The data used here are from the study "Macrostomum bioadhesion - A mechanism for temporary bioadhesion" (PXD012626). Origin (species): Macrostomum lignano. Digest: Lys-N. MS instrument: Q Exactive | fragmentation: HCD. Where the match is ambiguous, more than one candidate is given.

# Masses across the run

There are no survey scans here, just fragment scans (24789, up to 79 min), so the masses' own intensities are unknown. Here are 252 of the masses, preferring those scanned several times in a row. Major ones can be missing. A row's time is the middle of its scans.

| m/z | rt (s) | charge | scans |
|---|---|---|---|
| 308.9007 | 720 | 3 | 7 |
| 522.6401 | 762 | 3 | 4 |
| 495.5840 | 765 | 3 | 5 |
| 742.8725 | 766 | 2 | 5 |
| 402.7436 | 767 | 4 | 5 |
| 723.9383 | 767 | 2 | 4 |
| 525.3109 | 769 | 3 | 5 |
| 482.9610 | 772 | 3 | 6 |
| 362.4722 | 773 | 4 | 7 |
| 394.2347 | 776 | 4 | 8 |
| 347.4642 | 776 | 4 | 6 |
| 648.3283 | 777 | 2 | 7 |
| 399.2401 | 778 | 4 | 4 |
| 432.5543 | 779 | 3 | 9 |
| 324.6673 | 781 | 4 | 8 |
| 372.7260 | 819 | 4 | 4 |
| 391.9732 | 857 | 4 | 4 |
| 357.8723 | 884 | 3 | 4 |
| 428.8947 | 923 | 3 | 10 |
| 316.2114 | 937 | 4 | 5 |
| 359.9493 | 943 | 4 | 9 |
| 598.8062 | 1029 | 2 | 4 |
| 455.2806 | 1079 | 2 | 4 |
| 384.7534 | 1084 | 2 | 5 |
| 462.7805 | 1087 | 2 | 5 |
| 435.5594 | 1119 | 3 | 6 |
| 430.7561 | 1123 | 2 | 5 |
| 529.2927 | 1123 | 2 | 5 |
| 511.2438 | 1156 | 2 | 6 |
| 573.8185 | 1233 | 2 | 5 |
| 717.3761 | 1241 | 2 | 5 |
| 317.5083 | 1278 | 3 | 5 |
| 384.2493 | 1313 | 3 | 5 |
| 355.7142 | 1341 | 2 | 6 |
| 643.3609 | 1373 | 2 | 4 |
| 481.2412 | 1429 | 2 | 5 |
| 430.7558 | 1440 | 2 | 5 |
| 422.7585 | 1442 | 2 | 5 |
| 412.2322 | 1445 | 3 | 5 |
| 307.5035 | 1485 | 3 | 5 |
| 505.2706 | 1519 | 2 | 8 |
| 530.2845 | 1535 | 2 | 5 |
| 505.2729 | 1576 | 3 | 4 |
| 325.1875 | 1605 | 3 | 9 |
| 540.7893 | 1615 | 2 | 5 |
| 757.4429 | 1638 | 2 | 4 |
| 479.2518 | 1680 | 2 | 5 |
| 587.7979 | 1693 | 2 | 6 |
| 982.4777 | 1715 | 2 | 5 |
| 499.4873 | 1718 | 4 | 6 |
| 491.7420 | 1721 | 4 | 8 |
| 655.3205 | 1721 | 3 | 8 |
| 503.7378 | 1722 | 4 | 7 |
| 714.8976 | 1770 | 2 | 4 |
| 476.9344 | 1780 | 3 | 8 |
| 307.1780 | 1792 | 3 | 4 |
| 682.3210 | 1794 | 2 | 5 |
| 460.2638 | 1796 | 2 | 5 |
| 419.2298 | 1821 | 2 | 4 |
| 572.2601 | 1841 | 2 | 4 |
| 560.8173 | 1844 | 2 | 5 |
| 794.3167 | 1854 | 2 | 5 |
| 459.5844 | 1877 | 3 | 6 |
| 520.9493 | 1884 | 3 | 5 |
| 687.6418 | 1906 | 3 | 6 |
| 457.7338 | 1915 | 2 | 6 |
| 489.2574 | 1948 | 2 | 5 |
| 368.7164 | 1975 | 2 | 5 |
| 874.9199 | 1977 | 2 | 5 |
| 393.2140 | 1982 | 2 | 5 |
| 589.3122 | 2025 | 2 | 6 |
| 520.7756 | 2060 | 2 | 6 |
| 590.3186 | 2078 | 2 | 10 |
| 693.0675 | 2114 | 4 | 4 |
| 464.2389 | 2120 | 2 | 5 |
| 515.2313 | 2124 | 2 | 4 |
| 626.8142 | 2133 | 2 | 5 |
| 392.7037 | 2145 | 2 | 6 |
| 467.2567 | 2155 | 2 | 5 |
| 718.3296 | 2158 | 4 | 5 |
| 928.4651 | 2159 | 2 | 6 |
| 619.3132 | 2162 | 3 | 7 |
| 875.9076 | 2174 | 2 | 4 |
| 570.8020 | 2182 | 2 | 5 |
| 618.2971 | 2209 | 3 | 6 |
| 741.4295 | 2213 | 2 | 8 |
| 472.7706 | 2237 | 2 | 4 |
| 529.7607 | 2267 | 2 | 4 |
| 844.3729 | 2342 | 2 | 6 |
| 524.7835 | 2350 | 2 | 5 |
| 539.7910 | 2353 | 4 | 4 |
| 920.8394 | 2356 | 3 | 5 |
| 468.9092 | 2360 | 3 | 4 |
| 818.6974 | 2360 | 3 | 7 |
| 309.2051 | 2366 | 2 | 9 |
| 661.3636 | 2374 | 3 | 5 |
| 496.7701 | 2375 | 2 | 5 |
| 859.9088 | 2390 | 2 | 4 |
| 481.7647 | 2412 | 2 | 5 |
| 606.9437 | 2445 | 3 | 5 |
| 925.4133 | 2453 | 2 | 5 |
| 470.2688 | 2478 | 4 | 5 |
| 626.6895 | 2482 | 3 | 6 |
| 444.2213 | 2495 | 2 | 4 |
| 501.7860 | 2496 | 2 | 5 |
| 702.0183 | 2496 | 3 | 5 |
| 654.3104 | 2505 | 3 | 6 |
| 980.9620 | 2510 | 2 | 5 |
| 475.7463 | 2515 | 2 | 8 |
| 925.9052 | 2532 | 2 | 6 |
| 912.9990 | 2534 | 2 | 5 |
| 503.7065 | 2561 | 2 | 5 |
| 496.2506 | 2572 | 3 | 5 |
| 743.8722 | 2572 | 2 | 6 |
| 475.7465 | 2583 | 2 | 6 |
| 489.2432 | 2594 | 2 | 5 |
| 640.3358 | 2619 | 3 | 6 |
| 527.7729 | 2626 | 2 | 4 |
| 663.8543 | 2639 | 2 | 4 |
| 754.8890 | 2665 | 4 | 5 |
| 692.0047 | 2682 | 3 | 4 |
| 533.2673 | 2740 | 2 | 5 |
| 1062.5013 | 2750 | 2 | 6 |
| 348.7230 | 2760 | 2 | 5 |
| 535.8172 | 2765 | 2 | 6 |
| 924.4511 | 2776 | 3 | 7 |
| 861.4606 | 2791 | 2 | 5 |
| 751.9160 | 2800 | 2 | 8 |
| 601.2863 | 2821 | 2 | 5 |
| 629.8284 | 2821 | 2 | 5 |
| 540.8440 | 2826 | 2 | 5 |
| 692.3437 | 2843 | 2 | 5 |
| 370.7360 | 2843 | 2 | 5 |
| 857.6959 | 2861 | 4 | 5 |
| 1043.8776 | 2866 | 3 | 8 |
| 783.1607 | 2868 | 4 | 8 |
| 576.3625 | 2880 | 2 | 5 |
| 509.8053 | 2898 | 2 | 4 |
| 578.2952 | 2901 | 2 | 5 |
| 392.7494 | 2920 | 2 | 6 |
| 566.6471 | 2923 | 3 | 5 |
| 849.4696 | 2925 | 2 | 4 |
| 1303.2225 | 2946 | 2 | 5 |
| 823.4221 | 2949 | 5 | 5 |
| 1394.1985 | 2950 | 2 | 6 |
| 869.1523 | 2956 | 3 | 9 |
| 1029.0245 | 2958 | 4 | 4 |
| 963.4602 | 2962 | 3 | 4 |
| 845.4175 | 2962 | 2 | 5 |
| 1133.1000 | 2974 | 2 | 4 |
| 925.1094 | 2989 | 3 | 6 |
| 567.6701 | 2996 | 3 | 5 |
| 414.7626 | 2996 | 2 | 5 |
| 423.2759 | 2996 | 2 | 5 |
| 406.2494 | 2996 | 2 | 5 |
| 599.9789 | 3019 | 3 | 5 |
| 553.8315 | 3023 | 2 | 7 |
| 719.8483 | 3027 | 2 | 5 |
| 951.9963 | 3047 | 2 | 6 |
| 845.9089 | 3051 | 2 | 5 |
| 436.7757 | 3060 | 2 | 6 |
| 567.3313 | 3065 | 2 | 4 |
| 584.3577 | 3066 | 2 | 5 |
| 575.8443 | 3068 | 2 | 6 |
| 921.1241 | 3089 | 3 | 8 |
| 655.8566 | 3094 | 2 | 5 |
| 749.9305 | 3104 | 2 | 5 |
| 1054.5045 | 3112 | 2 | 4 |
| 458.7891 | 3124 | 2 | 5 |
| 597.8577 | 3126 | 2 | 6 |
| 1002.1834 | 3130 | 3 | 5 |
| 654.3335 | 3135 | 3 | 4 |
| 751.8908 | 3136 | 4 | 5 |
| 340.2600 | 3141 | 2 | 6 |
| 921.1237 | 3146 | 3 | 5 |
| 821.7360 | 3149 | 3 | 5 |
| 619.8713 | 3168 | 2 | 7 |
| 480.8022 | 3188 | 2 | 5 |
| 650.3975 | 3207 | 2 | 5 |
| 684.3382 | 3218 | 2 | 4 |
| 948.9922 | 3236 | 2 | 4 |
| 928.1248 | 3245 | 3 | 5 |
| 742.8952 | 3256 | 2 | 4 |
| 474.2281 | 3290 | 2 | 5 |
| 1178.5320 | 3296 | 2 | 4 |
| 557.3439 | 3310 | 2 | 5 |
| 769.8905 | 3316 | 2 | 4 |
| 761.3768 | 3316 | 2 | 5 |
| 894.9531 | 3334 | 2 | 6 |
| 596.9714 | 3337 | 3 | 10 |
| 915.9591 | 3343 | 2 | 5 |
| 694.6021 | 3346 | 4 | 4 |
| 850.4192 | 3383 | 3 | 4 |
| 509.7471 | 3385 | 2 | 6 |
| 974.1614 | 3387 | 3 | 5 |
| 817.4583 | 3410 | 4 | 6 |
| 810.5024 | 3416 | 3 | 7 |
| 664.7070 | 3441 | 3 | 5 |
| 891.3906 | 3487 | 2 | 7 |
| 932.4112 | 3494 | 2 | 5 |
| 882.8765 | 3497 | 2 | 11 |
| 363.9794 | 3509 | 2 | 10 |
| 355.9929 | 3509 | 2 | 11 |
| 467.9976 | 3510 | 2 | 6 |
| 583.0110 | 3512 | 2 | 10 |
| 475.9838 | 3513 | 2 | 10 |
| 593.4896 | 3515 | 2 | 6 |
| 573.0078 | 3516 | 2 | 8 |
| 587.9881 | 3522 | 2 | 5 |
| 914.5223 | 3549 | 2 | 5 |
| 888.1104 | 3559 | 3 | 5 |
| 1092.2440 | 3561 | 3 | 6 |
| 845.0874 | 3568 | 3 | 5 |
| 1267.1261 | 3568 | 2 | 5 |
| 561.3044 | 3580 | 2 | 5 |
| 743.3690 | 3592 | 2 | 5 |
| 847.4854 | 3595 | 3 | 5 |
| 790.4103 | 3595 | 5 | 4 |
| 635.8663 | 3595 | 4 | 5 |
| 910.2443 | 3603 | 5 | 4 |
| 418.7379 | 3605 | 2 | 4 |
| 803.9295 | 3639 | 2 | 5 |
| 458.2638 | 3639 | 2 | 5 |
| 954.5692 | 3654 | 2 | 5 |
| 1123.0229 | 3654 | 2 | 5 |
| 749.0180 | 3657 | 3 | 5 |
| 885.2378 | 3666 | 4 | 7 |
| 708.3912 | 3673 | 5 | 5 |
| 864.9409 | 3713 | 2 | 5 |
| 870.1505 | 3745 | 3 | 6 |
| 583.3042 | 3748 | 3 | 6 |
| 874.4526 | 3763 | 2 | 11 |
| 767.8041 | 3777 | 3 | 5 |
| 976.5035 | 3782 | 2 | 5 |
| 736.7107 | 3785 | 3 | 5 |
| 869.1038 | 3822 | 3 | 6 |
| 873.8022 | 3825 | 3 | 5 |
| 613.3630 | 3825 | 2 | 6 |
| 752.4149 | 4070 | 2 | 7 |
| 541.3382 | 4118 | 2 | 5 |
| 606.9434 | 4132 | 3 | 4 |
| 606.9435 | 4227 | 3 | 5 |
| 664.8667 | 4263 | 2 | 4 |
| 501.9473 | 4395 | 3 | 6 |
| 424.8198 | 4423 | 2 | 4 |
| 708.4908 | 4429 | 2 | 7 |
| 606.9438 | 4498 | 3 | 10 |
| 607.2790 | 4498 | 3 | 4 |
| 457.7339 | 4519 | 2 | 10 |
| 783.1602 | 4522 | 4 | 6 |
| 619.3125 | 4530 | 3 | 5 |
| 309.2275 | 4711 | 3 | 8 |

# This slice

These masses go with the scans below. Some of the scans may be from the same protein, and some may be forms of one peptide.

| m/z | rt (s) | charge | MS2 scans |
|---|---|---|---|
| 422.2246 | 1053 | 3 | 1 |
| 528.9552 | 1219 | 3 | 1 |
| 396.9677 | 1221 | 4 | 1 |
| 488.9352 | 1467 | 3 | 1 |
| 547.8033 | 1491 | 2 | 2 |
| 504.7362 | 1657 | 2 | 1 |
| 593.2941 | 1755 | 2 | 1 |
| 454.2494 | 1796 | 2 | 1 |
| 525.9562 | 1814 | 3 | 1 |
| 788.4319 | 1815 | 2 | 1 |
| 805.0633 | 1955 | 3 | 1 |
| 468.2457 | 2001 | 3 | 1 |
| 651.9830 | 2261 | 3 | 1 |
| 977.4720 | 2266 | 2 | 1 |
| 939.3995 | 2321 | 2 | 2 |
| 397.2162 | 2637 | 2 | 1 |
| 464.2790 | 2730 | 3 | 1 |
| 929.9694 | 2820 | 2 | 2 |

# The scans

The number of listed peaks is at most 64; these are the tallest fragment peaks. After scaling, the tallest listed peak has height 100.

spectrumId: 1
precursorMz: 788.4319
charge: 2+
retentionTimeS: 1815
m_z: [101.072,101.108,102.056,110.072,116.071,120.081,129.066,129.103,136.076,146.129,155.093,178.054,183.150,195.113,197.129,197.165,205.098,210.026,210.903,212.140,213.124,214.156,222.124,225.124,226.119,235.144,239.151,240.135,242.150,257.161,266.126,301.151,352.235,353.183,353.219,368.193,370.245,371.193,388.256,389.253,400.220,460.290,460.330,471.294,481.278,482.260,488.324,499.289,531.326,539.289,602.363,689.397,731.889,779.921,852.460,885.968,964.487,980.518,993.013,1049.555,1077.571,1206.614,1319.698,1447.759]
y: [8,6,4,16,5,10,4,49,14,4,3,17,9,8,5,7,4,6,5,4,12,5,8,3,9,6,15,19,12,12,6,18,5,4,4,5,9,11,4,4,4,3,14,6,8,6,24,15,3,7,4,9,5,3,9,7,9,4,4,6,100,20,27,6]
Sequence: KQLEPQYSAAATRL
Confidence: very high
Ion assignments:
* 389.253 = y3 +TRL
* 460.290 = y4 +A
* 531.326 = y5 +A
* 602.363 = y6 +A
* 689.397 = y7 +S
* 852.460 = y8 +Y
* 980.518 = y9 +Q
* 1077.571 = y10 +P
* 539.289 = y10 2+
* 1206.614 = y11 +E
* 1319.698 = y12 +L
* 1447.759 = y13 +Q
* 257.161 = b2 +KQ
* 370.245 = b3 +L
* 499.289 = b4 +E
* 239.151 = b2-H2O
* 240.135 = b2-NH3
* 352.235 = b3-H2O
* 353.219 = b3-NH3
* 481.278 = b4-H2O
* 482.260 = b4-NH3
* 101.108 = a1
* 471.294 = a4
* 779.921 = parent-NH3 2+
* 214.156 = int(QL-CO)
* 226.119 = int(PQ)
* 242.150 = int(QL)
* 301.151 = int(SAAA)
* 353.183 = int(QLE-H2O)
* 371.193 = int(QLE)
* 101.072 = Imm-Q
* 102.056 = Imm-E
* 136.076 = Imm-Y

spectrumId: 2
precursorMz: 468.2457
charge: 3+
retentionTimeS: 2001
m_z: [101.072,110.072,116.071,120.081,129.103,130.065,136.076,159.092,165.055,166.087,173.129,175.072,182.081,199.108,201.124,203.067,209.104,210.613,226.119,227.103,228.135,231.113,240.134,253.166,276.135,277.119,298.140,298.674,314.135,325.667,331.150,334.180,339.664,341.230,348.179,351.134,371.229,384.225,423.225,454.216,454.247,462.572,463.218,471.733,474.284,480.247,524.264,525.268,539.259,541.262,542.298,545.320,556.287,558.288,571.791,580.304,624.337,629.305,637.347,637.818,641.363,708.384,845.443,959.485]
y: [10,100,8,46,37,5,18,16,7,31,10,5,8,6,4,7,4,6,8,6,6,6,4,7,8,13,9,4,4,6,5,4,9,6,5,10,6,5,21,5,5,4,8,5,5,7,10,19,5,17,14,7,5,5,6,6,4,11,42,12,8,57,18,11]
Sequence: KDSLNHALRWY
Confidence: very high
Ion assignments:
* 182.081 = y1 +Y
* 524.264 = y3 +RW
* 637.347 = y4 +L
* 708.384 = y5 +A
* 845.443 = y6 +H
* 423.225 = y6 2+
* 959.485 = y7 +N
* 480.247 = y7 2+
* 580.304 = y9 2+ +SL
* 637.818 = y10 2+ +D
* 166.087 = b3 2+ +KDS
* 558.288 = b5 +LN
* 348.179 = b6 2+ +H
* 471.733 = y7-NH3 2+
* 571.791 = y9-NH3 2+
* 629.305 = y10-NH3 2+
* 226.119 = b2-H2O
* 227.103 = b2-NH3
* 314.135 = b3-NH3
* 541.262 = b5-NH3
* 339.664 = b6-NH3 2+
* 462.572 = parent-NH3 3+
* 173.129 = int(SL-CO)
* 175.072 = int(DS-CO)
* 201.124 = int(SL)
* 203.067 = int(DS)
* 209.104 = int(HA)
* 228.135 = int(LN)
* 341.230 = int(ALR)
* 110.072 = Imm-H
* 136.076 = Imm-Y
* 159.092 = Imm-W

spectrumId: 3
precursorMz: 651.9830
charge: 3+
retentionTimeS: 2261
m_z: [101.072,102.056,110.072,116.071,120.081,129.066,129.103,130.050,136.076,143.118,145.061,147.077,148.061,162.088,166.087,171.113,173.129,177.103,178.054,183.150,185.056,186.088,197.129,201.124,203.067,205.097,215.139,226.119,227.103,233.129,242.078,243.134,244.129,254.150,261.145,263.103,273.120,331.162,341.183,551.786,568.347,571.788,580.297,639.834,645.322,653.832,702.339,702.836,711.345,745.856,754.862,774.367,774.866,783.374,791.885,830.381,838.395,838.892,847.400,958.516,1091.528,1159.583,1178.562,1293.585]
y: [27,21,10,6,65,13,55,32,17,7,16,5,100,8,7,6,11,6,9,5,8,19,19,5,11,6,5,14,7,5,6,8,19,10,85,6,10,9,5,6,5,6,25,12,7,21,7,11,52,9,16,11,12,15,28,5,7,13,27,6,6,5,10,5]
Sequence: KDSPIRFNGSGFDSGQLE
Confidence: very high
Ion assignments:
* 148.061 = y1 +E
* 261.145 = y2 +L
* 244.129 = b2 +KD
* 331.162 = b3 +S
* 166.087 = b3 2+
* 958.516 = b8
* 551.786 = b10 2+ +GS
* 1159.583 = b11 +G
* 580.297 = b11 2+
* 653.832 = b12 2+ +F
* 711.345 = b13 2+ +D
* 754.862 = b14 2+ +S
* 783.374 = b15 2+ +G
* 847.400 = b16 2+ +Q
* 130.050 = y1-H2O
* 243.134 = y2-H2O
* 226.119 = b2-H2O
* 227.103 = b2-NH3
* 571.788 = b11-NH3 2+
* 645.322 = b12-NH3 2+
* 702.339 = b13-H2O 2+
* 702.836 = b13-NH3 2+
* 745.856 = b14-H2O 2+
* 774.367 = b15-H2O 2+
* 838.395 = b16-H2O 2+
* 838.892 = b16-NH3 2+
* 145.061 = int(GS)
* 177.103 = int(GF-CO)
* 185.056 = int(DS-H2O)
* 186.088 = int(GQ)
* 203.067 = int(DS)
* 205.097 = int(GF)
* 263.103 = int(FD)
* 273.120 = int(SGQ)
* 101.072 = Imm-Q
* 102.056 = Imm-E
* 120.081 = Imm-F
* 774.866 = b15-H2O 2+ iso1

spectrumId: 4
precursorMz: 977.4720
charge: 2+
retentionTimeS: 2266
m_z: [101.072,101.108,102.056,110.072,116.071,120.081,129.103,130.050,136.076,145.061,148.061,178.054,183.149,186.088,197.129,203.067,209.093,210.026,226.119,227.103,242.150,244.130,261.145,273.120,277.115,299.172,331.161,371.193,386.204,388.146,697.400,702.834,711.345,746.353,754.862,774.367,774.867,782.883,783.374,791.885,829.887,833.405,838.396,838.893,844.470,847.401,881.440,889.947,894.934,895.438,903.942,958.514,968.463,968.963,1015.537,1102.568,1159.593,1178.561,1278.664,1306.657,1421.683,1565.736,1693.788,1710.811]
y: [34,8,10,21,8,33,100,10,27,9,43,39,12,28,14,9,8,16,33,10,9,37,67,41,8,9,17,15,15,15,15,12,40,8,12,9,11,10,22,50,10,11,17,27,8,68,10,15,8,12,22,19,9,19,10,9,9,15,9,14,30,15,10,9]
Same neutral mass as scan 3, at another charge and at about the same time. Recurring here: scan 3's b8, b11, b13 2+, b14 2+, b15 2+, b16 2+, y1 and y2.
Sequence: KDSPIRFNGSGFDSGQLE
Confidence: very high
Ion assignments:
* 148.061 = y1 +E
* 261.145 = y2 +L
* 1710.811 = y16
* 244.130 = b2 +KD
* 331.161 = b3 +S
* 697.400 = b6 +PIR
* 844.470 = b7 +F
* 958.514 = b8 +N
* 1015.537 = b9 +G
* 1102.568 = b10 +S
* 1159.593 = b11 +G
* 1306.657 = b12 +F
* 1421.683 = b13 +D
* 711.345 = b13 2+
* 754.862 = b14 2+ +S
* 1565.736 = b15 +G
* 783.374 = b15 2+
* 1693.788 = b16 +Q
* 847.401 = b16 2+
* 903.942 = b17 2+ +L
* 130.050 = y1-H2O
* 371.193 = y3-H2O
* 226.119 = b2-H2O
* 227.103 = b2-NH3
* 702.834 = b13-NH3 2+
* 746.353 = b14-NH3 2+
* 774.367 = b15-H2O 2+
* 838.396 = b16-H2O 2+
* 838.893 = b16-NH3 2+
* 894.934 = b17-H2O 2+
* 895.438 = b17-NH3 2+
* 101.108 = a1
* 1278.664 = a12
* 968.463 = parent-H2O 2+
* 968.963 = parent-NH3 2+
* 145.061 = int(GS)
* 186.088 = int(GQ)
* 203.067 = int(DS)
* 242.150 = int(QL)
* 273.120 = int(SGQ)
* 299.172 = int(GQL)
* 386.204 = int(SGQL)
* 388.146 = int(DSGQ)
* 101.072 = Imm-Q
* 102.056 = Imm-E
* 120.081 = Imm-F
* 774.867 = b15-H2O 2+ iso1

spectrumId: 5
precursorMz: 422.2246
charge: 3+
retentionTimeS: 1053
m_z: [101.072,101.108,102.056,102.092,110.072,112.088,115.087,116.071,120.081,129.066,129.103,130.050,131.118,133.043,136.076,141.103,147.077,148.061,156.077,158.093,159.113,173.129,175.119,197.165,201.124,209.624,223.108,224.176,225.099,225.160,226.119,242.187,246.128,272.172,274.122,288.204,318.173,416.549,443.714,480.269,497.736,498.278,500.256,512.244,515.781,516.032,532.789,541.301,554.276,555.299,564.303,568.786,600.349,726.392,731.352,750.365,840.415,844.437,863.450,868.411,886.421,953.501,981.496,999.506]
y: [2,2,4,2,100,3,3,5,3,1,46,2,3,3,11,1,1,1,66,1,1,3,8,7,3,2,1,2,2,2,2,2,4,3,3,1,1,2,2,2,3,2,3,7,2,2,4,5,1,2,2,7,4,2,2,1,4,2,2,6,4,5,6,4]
Sequence: KLC(+57.02)IDRVSHH
Confidence: very high
Ion assignments:
* 156.077 = y1 +H
* 318.173 = y5 2+
* 750.365 = y6 +D
* 863.450 = y7 +I
* 512.244 = y8 2+ +C(+57.02)
* 568.786 = y9 2+ +L
* 242.187 = b2 +KL
* 555.299 = b9 2+
* 224.176 = b2-H2O
* 225.160 = b2-NH3
* 498.278 = b4-NH3
* 101.108 = a1
* 416.549 = parent-NH3 3+
* 225.099 = int(SH)
* 246.128 = int(LC(+57.02)-CO)
* 274.122 = int(LC(+57.02))
* 480.269 = int(RVSH)
* 110.072 = Imm-H
* 112.088 = Imm-R-NH3
* 133.043 = Imm-C(cam)

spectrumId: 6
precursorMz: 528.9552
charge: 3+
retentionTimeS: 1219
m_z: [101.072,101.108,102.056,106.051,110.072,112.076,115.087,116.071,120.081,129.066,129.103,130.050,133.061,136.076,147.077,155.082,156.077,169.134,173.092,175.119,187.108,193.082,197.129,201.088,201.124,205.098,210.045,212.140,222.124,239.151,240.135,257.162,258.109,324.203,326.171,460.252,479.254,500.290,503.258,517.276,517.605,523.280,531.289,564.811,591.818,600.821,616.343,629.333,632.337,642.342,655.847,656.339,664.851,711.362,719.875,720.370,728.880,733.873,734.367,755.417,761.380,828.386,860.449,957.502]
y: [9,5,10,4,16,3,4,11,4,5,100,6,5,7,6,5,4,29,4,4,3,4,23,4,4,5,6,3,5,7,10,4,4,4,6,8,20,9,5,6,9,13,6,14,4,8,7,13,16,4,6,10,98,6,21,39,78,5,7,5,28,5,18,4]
Sequence: KQAEENLRLAREQ
Confidence: very high
Ion assignments:
* 147.077 = y1 +Q
* 503.258 = y4 +ARE
* 616.343 = y5 +L
* 500.290 = y8 2+ +NLR
* 564.811 = y9 2+ +E
* 629.333 = y10 2+ +E
* 664.851 = y11 2+ +A
* 728.880 = y12 2+ +Q
* 257.162 = b2 +KQ
* 129.066 = y1-H2O
* 130.050 = y1-NH3
* 258.109 = y2-H2O
* 755.417 = y6-NH3
* 655.847 = y11-H2O 2+
* 656.339 = y11-NH3 2+
* 719.875 = y12-H2O 2+
* 720.370 = y12-NH3 2+
* 239.151 = b2-H2O
* 240.135 = b2-NH3
* 101.108 = a1
* 523.280 = parent-NH3 3+
* 173.092 = int(AE-CO)
* 201.088 = int(AE)
* 101.072 = Imm-Q
* 102.056 = Imm-E

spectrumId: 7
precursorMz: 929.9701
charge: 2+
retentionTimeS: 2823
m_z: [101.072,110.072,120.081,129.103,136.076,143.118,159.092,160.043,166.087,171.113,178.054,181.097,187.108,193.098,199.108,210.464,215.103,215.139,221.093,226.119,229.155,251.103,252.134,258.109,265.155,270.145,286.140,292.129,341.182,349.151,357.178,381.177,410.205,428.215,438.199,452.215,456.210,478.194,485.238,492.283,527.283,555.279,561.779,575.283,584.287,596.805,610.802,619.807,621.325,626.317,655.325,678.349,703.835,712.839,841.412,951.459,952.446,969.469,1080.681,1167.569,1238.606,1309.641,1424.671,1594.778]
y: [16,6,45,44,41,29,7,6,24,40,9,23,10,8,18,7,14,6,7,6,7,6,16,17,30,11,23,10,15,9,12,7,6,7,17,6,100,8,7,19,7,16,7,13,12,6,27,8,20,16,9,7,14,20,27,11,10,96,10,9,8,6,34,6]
Sequence: KSYIEGYQPTAADVAVF
Confidence: very high
Ion assignments:
* 166.087 = y1 +F
* 265.155 = y2 +V
* 492.283 = b4
* 621.325 = b5 +E
* 678.349 = b6 +G
* 841.412 = b7 +Y
* 969.469 = b8 +Q
* 485.238 = b8 2+
* 1167.569 = b10 +PT
* 584.287 = b10 2+
* 1238.606 = b11 +A
* 619.807 = b11 2+
* 1309.641 = b12 +A
* 655.325 = b12 2+
* 1424.671 = b13 +D
* 712.839 = b13 2+
* 1594.778 = b15 +VA
* 199.108 = b2-NH3
* 951.459 = b8-H2O
* 952.446 = b8-NH3
* 575.283 = b10-H2O 2+
* 610.802 = b11-H2O 2+
* 703.835 = b13-H2O 2+
* 143.118 = int(VA-CO)
* 171.113 = int(VA)
* 187.108 = int(DV-CO)
* 193.098 = int(GY-CO)
* 215.103 = int(DV)
* 221.093 = int(GY)
* 226.119 = int(QP)
* 251.103 = int(SY)
* 252.134 = int(PTA-H2O)
* 258.109 = int(AAD)
* 270.145 = int(PTA)
* 286.140 = int(ADV)
* 292.129 = int(YQ)
* 341.182 = int(PTAA)
* 349.151 = int(GYQ)
* 357.178 = int(AADV)
* 456.210 = int(PTAAD)
* 478.194 = int(EGYQ)
* 555.279 = int(PTAADV)
* 101.072 = Imm-Q
* 120.081 = Imm-F
* 136.076 = Imm-Y

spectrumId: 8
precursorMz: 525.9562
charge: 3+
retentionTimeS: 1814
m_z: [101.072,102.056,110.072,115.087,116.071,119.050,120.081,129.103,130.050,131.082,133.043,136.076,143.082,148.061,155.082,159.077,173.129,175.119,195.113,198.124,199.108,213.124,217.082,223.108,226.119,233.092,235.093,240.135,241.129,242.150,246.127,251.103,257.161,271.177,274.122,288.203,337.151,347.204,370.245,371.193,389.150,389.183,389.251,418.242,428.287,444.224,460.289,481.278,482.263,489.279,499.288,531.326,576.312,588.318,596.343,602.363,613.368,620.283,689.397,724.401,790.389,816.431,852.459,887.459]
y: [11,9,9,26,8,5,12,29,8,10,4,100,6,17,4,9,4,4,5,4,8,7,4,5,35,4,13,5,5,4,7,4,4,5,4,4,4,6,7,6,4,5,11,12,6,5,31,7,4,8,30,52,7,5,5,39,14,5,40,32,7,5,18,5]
The same neutral mass as scan 1, at another charge and at about the same time. Shared peaks include that scan's b3, b4, y3, y4, y5, y6, y7 and y8.
Sequence: KQLEPQYSAAATRL
Confidence: very high
Ion assignments:
* 288.203 = y2 +RL
* 389.251 = y3 +T
* 460.289 = y4 +A
* 531.326 = y5 +A
* 602.363 = y6 +A
* 689.397 = y7 +S
* 852.459 = y8 +Y
* 257.161 = b2 +KQ
* 370.245 = b3 +L
* 499.288 = b4 +E
* 596.343 = b5 +P
* 724.401 = b6 +Q
* 887.459 = b7 +Y
* 271.177 = y2-NH3
* 240.135 = b2-NH3
* 481.278 = b4-H2O
* 482.263 = b4-NH3
* 115.087 = int(AA-CO)
* 131.082 = int(SA-CO)
* 143.082 = int(AA)
* 159.077 = int(SA)
* 198.124 = int(PQ-CO)
* 223.108 = int(YS-CO)
* 226.119 = int(PQ)
* 233.092 = int(YS-H2O)
* 242.150 = int(QL)
* 251.103 = int(YS)
* 371.193 = int(QLE)
* 389.183 = int(PQY)
* 101.072 = Imm-Q
* 102.056 = Imm-E
* 136.076 = Imm-Y

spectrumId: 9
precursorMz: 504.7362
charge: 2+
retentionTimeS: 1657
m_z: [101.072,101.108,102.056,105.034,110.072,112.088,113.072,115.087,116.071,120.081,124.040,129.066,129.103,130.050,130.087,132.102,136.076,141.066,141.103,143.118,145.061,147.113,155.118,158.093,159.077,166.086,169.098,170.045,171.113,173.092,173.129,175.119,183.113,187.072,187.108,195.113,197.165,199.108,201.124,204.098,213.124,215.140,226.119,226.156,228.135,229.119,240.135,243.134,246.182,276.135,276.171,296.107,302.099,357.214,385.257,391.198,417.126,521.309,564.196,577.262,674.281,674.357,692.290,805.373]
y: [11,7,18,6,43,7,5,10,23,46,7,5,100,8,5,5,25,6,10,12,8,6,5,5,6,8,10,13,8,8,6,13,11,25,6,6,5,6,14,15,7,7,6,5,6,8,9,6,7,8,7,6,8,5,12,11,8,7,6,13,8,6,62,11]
Sequence: KFDGEDLNA
Confidence: high
Ion assignments:
* 204.098 = y2 +NA
* 276.171 = b2 +KF
* 391.198 = b3 +D
* 577.262 = b5 +GE
* 692.290 = b6 +D
* 805.373 = b7 +L
* 187.072 = y2-NH3
* 674.281 = b6-H2O
* 101.108 = a1
* 302.099 = int(DGE)
* 417.126 = int(DGED)
* 102.056 = Imm-E
* 120.081 = Imm-F

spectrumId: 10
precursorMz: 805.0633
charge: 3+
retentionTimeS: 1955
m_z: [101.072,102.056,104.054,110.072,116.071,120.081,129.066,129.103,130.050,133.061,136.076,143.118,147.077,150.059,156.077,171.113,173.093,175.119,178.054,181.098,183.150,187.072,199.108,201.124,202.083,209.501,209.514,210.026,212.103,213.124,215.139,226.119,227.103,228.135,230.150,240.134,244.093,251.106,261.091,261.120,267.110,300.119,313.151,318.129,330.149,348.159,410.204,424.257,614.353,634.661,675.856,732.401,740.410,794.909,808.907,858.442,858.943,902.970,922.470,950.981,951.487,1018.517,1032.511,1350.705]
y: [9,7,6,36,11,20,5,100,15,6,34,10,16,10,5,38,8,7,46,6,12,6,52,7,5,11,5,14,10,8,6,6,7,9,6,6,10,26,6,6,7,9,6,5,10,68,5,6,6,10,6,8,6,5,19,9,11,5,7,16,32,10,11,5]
Sequence: KVDATVHESLAAQHEVQGYPTM with an M+2 precursor
Confidence: high
Ion assignments:
* 150.059 = y1 +M
* 251.106 = y2 +T
* 348.159 = y3 +P
* 614.353 = b6
* 1350.705 = b13
* 675.856 = b13 2+
* 808.907 = b15 2+ +HE
* 858.442 = b16 2+ +V
* 922.470 = b17 2+ +Q
* 950.981 = b18 2+ +G
* 1032.511 = b19 2+ +Y
* 330.149 = y3-H2O
* 199.108 = b4-NH3 2+
* 101.072 = Imm-Q
* 102.056 = Imm-E
* 104.054 = Imm-M
* 110.072 = Imm-H
* 136.076 = Imm-Y
* 858.943 = b16 2+ iso1
* 951.487 = b18 2+ iso1

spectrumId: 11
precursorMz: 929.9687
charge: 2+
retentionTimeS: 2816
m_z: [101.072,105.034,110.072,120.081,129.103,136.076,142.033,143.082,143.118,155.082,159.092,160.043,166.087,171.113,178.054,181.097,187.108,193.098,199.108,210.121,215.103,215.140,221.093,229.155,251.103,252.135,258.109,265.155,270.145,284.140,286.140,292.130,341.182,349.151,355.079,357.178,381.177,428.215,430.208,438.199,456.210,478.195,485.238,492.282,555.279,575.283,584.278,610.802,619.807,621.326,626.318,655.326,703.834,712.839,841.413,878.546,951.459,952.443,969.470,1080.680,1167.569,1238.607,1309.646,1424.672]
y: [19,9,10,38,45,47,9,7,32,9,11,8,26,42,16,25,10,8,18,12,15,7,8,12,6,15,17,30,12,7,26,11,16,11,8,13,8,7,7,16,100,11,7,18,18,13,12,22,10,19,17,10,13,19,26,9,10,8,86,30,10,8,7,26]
The same precursor as scan 7 and at about the same time. The peaks in common include scan 7's b11, b11 2+, b12, b12 2+, b13, b13 2+, y1 and y2.
Sequence: KSYIEGYQPTAADVAVF
Confidence: very high
Ion assignments:
* 166.087 = y1 +F
* 265.155 = y2 +V
* 492.282 = b4
* 621.326 = b5 +E
* 841.413 = b7 +GY
* 969.470 = b8 +Q
* 485.238 = b8 2+
* 1167.569 = b10 +PT
* 1238.607 = b11 +A
* 619.807 = b11 2+
* 1309.646 = b12 +A
* 655.326 = b12 2+
* 1424.672 = b13 +D
* 712.839 = b13 2+
* 199.108 = b2-NH3
* 951.459 = b8-H2O
* 952.443 = b8-NH3
* 575.283 = b10-H2O 2+
* 610.802 = b11-H2O 2+
* 703.834 = b13-H2O 2+
* 143.082 = int(AA)
* 143.118 = int(VA-CO)
* 171.113 = int(VA)
* 187.108 = int(DV-CO)
* 193.098 = int(GY-CO)
* 215.103 = int(DV)
* 221.093 = int(GY)
* 251.103 = int(SY)
* 252.135 = int(PTA-H2O)
* 258.109 = int(AAD)
* 270.145 = int(PTA)
* 286.140 = int(ADV)
* 292.130 = int(YQ)
* 341.182 = int(PTAA)
* 349.151 = int(GYQ)
* 357.178 = int(AADV)
* 456.210 = int(PTAAD)
* 478.195 = int(EGYQ)
* 555.279 = int(PTAADV)
* 101.072 = Imm-Q
* 120.081 = Imm-F
* 136.076 = Imm-Y

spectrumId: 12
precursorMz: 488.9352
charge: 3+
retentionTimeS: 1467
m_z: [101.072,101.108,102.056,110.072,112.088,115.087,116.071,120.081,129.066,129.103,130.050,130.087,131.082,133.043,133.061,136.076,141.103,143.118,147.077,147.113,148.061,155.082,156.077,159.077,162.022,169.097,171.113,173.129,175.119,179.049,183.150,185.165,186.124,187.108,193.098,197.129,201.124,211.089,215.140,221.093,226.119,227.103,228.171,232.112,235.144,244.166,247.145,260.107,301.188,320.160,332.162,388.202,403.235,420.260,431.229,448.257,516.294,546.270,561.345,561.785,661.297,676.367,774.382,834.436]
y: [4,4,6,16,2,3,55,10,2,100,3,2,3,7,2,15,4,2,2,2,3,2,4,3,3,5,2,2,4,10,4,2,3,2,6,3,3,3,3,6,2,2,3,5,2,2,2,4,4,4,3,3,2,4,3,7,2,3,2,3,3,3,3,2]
Sequence: KGYVLDGTKC(+57.02)VKP
Confidence: very high
Ion assignments:
* 116.071 = y1 +P
* 244.166 = y2 +K
* 186.124 = b2 +KG
* 448.257 = b4 +YV
* 561.345 = b5 +L
* 676.367 = b6 +D
* 834.436 = b8 +GT
* 561.785 = b10 2+ +KC(+57.02)
* 169.097 = b2-NH3
* 332.162 = b3-NH3
* 431.229 = b4-NH3
* 101.108 = a1
* 420.260 = a4
* 320.160 = int(GYV)
* 388.202 = int(KC(+57.02)V)
* 516.294 = int(KC(+57.02)VK)
* 133.043 = Imm-C(cam)
* 136.076 = Imm-Y

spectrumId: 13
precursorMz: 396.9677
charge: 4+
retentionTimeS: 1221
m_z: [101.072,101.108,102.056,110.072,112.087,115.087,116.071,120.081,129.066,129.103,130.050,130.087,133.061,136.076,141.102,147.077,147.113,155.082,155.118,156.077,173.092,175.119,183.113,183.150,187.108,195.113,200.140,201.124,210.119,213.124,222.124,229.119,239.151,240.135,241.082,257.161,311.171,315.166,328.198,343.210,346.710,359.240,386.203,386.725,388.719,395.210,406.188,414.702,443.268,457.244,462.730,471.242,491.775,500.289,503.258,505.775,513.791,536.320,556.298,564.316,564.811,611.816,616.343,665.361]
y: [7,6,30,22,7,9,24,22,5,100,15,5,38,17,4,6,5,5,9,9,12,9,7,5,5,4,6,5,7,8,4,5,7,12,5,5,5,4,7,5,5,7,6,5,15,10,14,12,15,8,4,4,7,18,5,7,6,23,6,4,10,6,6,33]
Same neutral mass as scan 6, in a different charge state and at about the same time. Shared peaks include that scan's b2, y1, y4, y5, y8 2+ and y9 2+.
Sequence: KQAEENLRLAREQ
Confidence: very high
Ion assignments:
* 147.077 = y1 +Q
* 503.258 = y4 +ARE
* 616.343 = y5 +L
* 386.725 = y6 2+ +R
* 443.268 = y7 2+ +L
* 500.289 = y8 2+ +N
* 564.811 = y9 2+ +E
* 257.161 = b2 +KQ
* 328.198 = b3 +A
* 457.244 = b4 +E
* 129.066 = y1-H2O
* 130.050 = y1-NH3
* 491.775 = y8-NH3 2+
* 556.298 = y9-NH3 2+
* 239.151 = b2-H2O
* 240.135 = b2-NH3
* 311.171 = b3-NH3
* 101.108 = a1
* 101.072 = Imm-Q
* 102.056 = Imm-E
* 112.087 = Imm-R-NH3

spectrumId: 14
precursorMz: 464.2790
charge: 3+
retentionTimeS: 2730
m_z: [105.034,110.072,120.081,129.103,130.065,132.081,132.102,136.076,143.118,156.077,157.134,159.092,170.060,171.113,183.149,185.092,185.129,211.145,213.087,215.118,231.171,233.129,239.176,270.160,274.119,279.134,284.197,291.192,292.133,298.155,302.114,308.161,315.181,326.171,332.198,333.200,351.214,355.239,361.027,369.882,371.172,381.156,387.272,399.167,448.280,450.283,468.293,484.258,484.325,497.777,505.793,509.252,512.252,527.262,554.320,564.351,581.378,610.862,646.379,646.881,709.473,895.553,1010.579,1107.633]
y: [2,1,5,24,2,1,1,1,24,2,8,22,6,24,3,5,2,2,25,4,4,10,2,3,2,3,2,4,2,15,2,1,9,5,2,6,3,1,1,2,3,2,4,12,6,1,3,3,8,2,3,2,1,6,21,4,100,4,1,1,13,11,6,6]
Sequence: VALPDWKPPRVL
Confidence: very high
Ion assignments:
* 132.102 = y1 +L
* 231.171 = y2 +V
* 387.272 = y3 +R
* 484.325 = y4 +P
* 581.378 = y5 +P
* 291.192 = y5 2+
* 709.473 = y6 +K
* 355.239 = y6 2+
* 895.553 = y7 +W
* 448.280 = y7 2+
* 1010.579 = y8 +D
* 505.793 = y8 2+
* 1107.633 = y9 +P
* 554.320 = y9 2+
* 369.882 = y9 3+
* 610.862 = y10 2+ +L
* 646.379 = y11 2+ +A
* 171.113 = b2 +VA
* 284.197 = b3 +L
* 564.351 = y5-NH3
* 143.118 = a2
* 157.134 = int(AL-CO)
* 183.149 = int(LP-CO)
* 185.092 = int(PD-CO)
* 185.129 = int(AL)
* 211.145 = int(LP)
* 213.087 = int(PD)
* 274.119 = int(DW-CO)
* 302.114 = int(DW)
* 315.181 = int(WK)
* 326.171 = int(LPD)
* 351.214 = int(PPR)
* 399.167 = int(PDW)
* 450.283 = int(PPRV)
* 512.252 = int(LPDW)
* 527.262 = int(PDWK)
* 159.092 = Imm-W
* 646.881 = y11 2+ iso1

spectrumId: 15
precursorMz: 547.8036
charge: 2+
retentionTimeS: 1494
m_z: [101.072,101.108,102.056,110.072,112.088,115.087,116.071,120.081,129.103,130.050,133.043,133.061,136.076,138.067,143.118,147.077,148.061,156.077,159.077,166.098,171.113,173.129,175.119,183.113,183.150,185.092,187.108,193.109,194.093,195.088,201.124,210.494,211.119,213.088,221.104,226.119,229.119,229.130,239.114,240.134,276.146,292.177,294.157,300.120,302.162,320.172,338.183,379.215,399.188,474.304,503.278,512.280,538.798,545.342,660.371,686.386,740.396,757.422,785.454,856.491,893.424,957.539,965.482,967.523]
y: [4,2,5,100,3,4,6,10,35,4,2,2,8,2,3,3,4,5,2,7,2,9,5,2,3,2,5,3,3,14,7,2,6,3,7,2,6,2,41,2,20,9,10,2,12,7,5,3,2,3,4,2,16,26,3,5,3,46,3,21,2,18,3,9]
Sequence: HTVPDSVIRA
Confidence: very high
Ion assignments:
* 545.342 = y5
* 660.371 = y6 +D
* 757.422 = y7 +P
* 379.215 = y7 2+
* 856.491 = y8 +V
* 957.539 = y9 +T
* 239.114 = b2 +HT
* 338.183 = b3 +V
* 503.278 = b9 2+
* 229.130 = y2-NH3
* 740.396 = y7-NH3
* 221.104 = b2-H2O
* 320.172 = b3-H2O
* 211.119 = a2
* 538.798 = parent-H2O 2+
* 173.129 = int(TV-CO)
* 183.113 = int(TV-H2O)
* 185.092 = int(PD-CO)
* 187.108 = int(SV)
* 201.124 = int(TV)
* 213.088 = int(PD)
* 300.120 = int(PDS)
* 399.188 = int(VPDS)
* 110.072 = Imm-H
* 112.088 = Imm-R-NH3

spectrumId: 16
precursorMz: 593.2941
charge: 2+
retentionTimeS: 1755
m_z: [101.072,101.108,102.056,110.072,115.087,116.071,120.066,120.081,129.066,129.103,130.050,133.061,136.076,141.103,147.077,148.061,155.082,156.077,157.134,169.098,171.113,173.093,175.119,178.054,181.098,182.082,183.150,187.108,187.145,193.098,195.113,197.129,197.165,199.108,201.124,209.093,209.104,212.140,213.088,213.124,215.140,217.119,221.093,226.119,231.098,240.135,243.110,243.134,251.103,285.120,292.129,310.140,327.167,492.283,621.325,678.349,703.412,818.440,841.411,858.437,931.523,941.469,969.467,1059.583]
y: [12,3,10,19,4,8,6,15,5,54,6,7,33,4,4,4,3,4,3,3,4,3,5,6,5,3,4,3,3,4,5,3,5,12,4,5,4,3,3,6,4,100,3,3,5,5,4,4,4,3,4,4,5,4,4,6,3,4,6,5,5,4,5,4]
Relative to scan 11, this peptide measures about 673.35 Da lighter. The peaks in common include that scan's b4, b5, b7 and b8.
Sequence: KSYIEGYQPT
Confidence: very high
Ion assignments:
* 120.066 = y1 +T
* 217.119 = y2 +P
* 492.283 = b4
* 621.325 = b5 +E
* 678.349 = b6 +G
* 841.411 = b7 +Y
* 969.467 = b8 +Q
* 102.056 = y1-H2O
* 327.167 = y3-H2O
* 199.108 = b2-NH3
* 101.108 = a1
* 941.469 = a8
* 101.072 = Imm-Q
* 136.076 = Imm-Y

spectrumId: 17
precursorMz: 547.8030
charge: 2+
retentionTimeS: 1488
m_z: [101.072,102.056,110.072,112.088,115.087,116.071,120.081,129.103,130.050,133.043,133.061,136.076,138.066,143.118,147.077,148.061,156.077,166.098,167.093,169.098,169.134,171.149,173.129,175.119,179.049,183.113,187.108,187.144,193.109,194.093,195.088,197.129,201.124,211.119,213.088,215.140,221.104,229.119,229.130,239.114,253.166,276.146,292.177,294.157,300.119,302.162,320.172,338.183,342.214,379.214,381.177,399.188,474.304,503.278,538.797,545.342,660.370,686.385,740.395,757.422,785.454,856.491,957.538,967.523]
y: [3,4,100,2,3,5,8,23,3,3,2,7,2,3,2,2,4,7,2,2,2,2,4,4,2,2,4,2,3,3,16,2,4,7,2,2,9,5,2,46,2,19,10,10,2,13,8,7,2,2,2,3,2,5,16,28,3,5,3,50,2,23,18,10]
The same precursor as scan 15 and at about the same time. Shared peaks include that scan's b3, b9 2+, y5, y6, y7, y7 2+, y8 and y9.
Sequence: HTVPDSVIRA
Confidence: very high
Ion assignments:
* 545.342 = y5
* 660.370 = y6 +D
* 757.422 = y7 +P
* 379.214 = y7 2+
* 856.491 = y8 +V
* 957.538 = y9 +T
* 239.114 = b2 +HT
* 338.183 = b3 +V
* 503.278 = b9 2+
* 229.130 = y2-NH3
* 342.214 = y3-NH3
* 740.395 = y7-NH3
* 221.104 = b2-H2O
* 320.172 = b3-H2O
* 211.119 = a2
* 538.797 = parent-H2O 2+
* 169.098 = int(SV-H2O)
* 169.134 = int(VP-CO)
* 173.129 = int(TV-CO)
* 183.113 = int(TV-H2O)
* 187.108 = int(SV)
* 197.129 = int(VP)
* 201.124 = int(TV)
* 213.088 = int(PD)
* 300.119 = int(PDS)
* 399.188 = int(VPDS)
* 110.072 = Imm-H
* 112.088 = Imm-R-NH3

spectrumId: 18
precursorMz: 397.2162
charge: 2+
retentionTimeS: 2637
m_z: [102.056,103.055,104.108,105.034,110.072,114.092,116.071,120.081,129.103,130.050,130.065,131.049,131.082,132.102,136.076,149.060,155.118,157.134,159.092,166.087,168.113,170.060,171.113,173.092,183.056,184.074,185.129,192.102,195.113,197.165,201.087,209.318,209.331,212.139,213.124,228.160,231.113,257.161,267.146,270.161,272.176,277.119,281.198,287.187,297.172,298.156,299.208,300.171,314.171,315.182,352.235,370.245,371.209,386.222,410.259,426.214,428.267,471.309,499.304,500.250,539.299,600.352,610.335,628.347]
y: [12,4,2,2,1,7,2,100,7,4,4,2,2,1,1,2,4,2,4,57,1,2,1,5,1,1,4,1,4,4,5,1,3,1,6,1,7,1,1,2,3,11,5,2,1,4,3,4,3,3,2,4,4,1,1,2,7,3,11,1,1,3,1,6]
Sequence: unknown

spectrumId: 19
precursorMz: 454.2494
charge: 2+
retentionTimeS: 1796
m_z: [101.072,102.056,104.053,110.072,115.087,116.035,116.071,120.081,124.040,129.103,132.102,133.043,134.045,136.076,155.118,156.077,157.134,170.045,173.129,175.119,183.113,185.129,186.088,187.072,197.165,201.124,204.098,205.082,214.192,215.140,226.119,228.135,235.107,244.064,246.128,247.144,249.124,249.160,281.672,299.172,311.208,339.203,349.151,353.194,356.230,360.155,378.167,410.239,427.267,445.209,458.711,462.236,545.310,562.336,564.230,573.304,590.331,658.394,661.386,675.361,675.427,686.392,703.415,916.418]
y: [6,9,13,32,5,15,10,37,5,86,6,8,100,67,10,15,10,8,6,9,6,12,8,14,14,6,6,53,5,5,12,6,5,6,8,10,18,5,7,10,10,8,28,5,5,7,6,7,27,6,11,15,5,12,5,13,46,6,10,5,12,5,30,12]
Sequence: KLNAYLAD
Confidence: very high
Ion assignments:
* 134.045 = y1 +D
* 205.082 = y2 +A
* 356.230 = b3 +KLN
* 427.267 = b4 +A
* 590.331 = b5 +Y
* 703.415 = b6 +L
* 116.035 = y1-H2O
* 187.072 = y2-H2O
* 339.203 = b3-NH3
* 410.239 = b4-NH3
* 573.304 = b5-NH3
* 686.392 = b6-NH3
* 214.192 = a2
* 562.336 = a5
* 157.134 = int(LA-CO)
* 185.129 = int(LA)
* 186.088 = int(NA)
* 228.135 = int(LN)
* 235.107 = int(AY)
* 299.172 = int(LNA)
* 349.151 = int(NAY)
* 462.236 = int(LNAY)
* 136.076 = Imm-Y

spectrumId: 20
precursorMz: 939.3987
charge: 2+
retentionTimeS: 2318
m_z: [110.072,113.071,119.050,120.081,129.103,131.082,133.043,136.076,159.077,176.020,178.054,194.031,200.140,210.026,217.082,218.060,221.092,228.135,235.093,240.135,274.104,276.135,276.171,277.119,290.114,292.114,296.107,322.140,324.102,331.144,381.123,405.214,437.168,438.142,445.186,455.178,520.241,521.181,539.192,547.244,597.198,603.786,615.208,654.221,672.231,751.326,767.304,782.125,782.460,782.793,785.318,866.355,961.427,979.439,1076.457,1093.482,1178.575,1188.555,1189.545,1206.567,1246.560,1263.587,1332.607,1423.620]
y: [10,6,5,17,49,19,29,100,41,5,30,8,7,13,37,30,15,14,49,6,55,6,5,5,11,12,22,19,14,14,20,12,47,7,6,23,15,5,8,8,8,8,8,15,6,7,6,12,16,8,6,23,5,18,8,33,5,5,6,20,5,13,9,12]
Sequence: KFEDSGSDLNLGC(+57.02)YGTD
Confidence: very high
Ion assignments:
* 235.093 = y2 +TD
* 292.114 = y3 +G
* 455.178 = y4 +Y
* 615.208 = y5 +C(+57.02)
* 672.231 = y6 +G
* 785.318 = y7 +L
* 276.171 = b2 +KF
* 405.214 = b3 +E
* 520.241 = b4 +D
* 751.326 = b7 +SGS
* 866.355 = b8 +D
* 979.439 = b9 +L
* 1093.482 = b10 +N
* 547.244 = b10 2+
* 1206.567 = b11 +L
* 603.786 = b11 2+
* 1263.587 = b12 +G
* 1423.620 = b13 +C(+57.02)
* 217.082 = y2-H2O
* 274.104 = y3-H2O
* 437.168 = y4-H2O
* 597.198 = y5-H2O
* 654.221 = y6-H2O
* 767.304 = y7-H2O
* 961.427 = b9-H2O
* 1076.457 = b10-NH3
* 1188.555 = b11-H2O
* 1189.545 = b11-NH3
* 1246.560 = b12-NH3
* 1178.575 = a11
* 131.082 = int(GT-CO)
* 159.077 = int(GT)
* 200.140 = int(LN-CO)
* 218.060 = int(GC(+57.02))
* 221.092 = int(YG)
* 228.135 = int(LN)
* 277.119 = int(FE)
* 296.107 = int(C(+57.02)Y-CO)
* 322.140 = int(YGT)
* 324.102 = int(C(+57.02)Y)
* 331.144 = int(LGC(+57.02))
* 381.123 = int(GC(+57.02)Y)
* 438.142 = int(GC(+57.02)YG)
* 445.186 = int(NLGC(+57.02))
* 120.081 = Imm-F
* 133.043 = Imm-C(cam)
* 136.076 = Imm-Y

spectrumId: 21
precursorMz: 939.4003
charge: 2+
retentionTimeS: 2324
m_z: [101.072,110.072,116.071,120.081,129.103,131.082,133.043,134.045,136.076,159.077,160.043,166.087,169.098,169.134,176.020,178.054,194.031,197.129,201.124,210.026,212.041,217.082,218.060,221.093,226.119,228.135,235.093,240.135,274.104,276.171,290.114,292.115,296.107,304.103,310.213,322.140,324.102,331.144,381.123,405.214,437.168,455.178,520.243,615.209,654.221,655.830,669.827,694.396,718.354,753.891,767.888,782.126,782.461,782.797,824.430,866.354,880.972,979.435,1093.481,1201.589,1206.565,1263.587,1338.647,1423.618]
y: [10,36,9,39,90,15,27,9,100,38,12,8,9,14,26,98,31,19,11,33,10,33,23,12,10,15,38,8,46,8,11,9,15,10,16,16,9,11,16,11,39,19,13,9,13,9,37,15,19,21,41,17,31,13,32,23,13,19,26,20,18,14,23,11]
Same precursor as scan 20 and at about the same time. The peaks in common include that scan's b10, b11, b12, b13, y2, y3, y4 and y5.
Sequence: KFEDSGSDLNLGC(+57.02)YGTD
Confidence: very high
Ion assignments:
* 134.045 = y1 +D
* 235.093 = y2 +T
* 292.115 = y3 +G
* 455.178 = y4 +Y
* 615.209 = y5 +C(+57.02)
* 276.171 = b2 +KF
* 405.214 = b3 +E
* 520.243 = b4 +D
* 866.354 = b8
* 979.435 = b9 +L
* 1093.481 = b10 +N
* 1206.565 = b11 +L
* 1263.587 = b12 +G
* 1423.618 = b13 +C(+57.02)
* 217.082 = y2-H2O
* 274.104 = y3-H2O
* 437.168 = y4-H2O
* 654.221 = y6-H2O
* 322.140 = int(YGT)
* 331.144 = int(LGC(+57.02))
* 381.123 = int(GC(+57.02)Y)
* 120.081 = Imm-F
* 133.043 = Imm-C(cam)
* 136.076 = Imm-Y

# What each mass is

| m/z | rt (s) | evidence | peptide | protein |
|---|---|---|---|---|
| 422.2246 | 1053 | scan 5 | KLC(+57.02)IDRVSHH | P-type phospholipid transporter (A0A1I8GGX4) |
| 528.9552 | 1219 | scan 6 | KQAEENLRLAREQ | RIB43A-like with coiled-coils protein 2 (A0A267E4H6) |
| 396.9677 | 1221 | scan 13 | KQAEENLRLAREQ | RIB43A-like with coiled-coils protein 2 (A0A267E4H6) |
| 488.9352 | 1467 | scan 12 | KGYVLDGTKC(+57.02)VKP | P-type phospholipid transporter (A0A1I8GGX4) |
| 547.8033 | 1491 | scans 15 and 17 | HTVPDSVIRA | Uncharacterized protein (A0A267EQM4) |
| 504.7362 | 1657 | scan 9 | KFDGEDLNA | RIB43A-like with coiled-coils protein 2 (A0A267E4H6) |
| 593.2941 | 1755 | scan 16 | KSYIEGYQPT | Elongation factor 1-beta (A0A1I8J926) |
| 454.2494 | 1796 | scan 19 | KLNAYLAD | Elongation factor 1-beta (A0A1I8J926) |
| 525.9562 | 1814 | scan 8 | KQLEPQYSAAATRL | Uncharacterized protein (A0A267EQM4) |
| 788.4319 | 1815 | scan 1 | KQLEPQYSAAATRL | Uncharacterized protein (A0A267EQM4) |
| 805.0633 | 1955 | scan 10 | KVDATVHESLAAQHEVQGYPTM with an M+2 precursor | Uncharacterized protein (A0A267EQM4) |
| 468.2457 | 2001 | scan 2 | KDSLNHALRWY | Elongation factor 1-beta (A0A1I8J926) |
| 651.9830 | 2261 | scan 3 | KDSPIRFNGSGFDSGQLE | Uncharacterized protein (A0A267EQM4) |
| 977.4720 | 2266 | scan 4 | KDSPIRFNGSGFDSGQLE | Uncharacterized protein (A0A267EQM4) |
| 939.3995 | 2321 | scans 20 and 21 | KFEDSGSDLNLGC(+57.02)YGTD | Uncharacterized protein (A0A267EQM4) |
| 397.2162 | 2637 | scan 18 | unlabelled | - |
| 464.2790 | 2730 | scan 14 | VALPDWKPPRVL | Uncharacterized protein (A0A267EQM4) |
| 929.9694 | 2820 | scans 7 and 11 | KSYIEGYQPTAADVAVF | Elongation factor 1-beta (A0A1I8J926) |

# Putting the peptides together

- Scans 1, 3, 4, 8, 10, 14, 15, 17, 20 and 21: 6 peptides of Uncharacterized protein (BOX15_Mlig002667g1, A0A267EQM4). These scans cover residues 63-76, 85-106, 136-147, 256-265, 443-459 and 595-612 of its 626 residues.
- Scans 2, 7, 11, 16 and 19: 4 peptides of Elongation factor 1-beta (A0A1I8J926). These scans cover residues 14-38 and 46-56 of its 424 residues.
- Scans 5 and 12: 2 peptides of P-type phospholipid transporter (A0A1I8GGX4). These scans cover residues 1680-1692 and 1700-1709 of its 2079 residues.
- Scans 6, 9 and 13: 2 peptides of RIB43A-like with coiled-coils protein 2 (BOX15_Mlig024311g1, A0A267E4H6). These scans cover residues 141-149 and 338-350 of its 379 residues.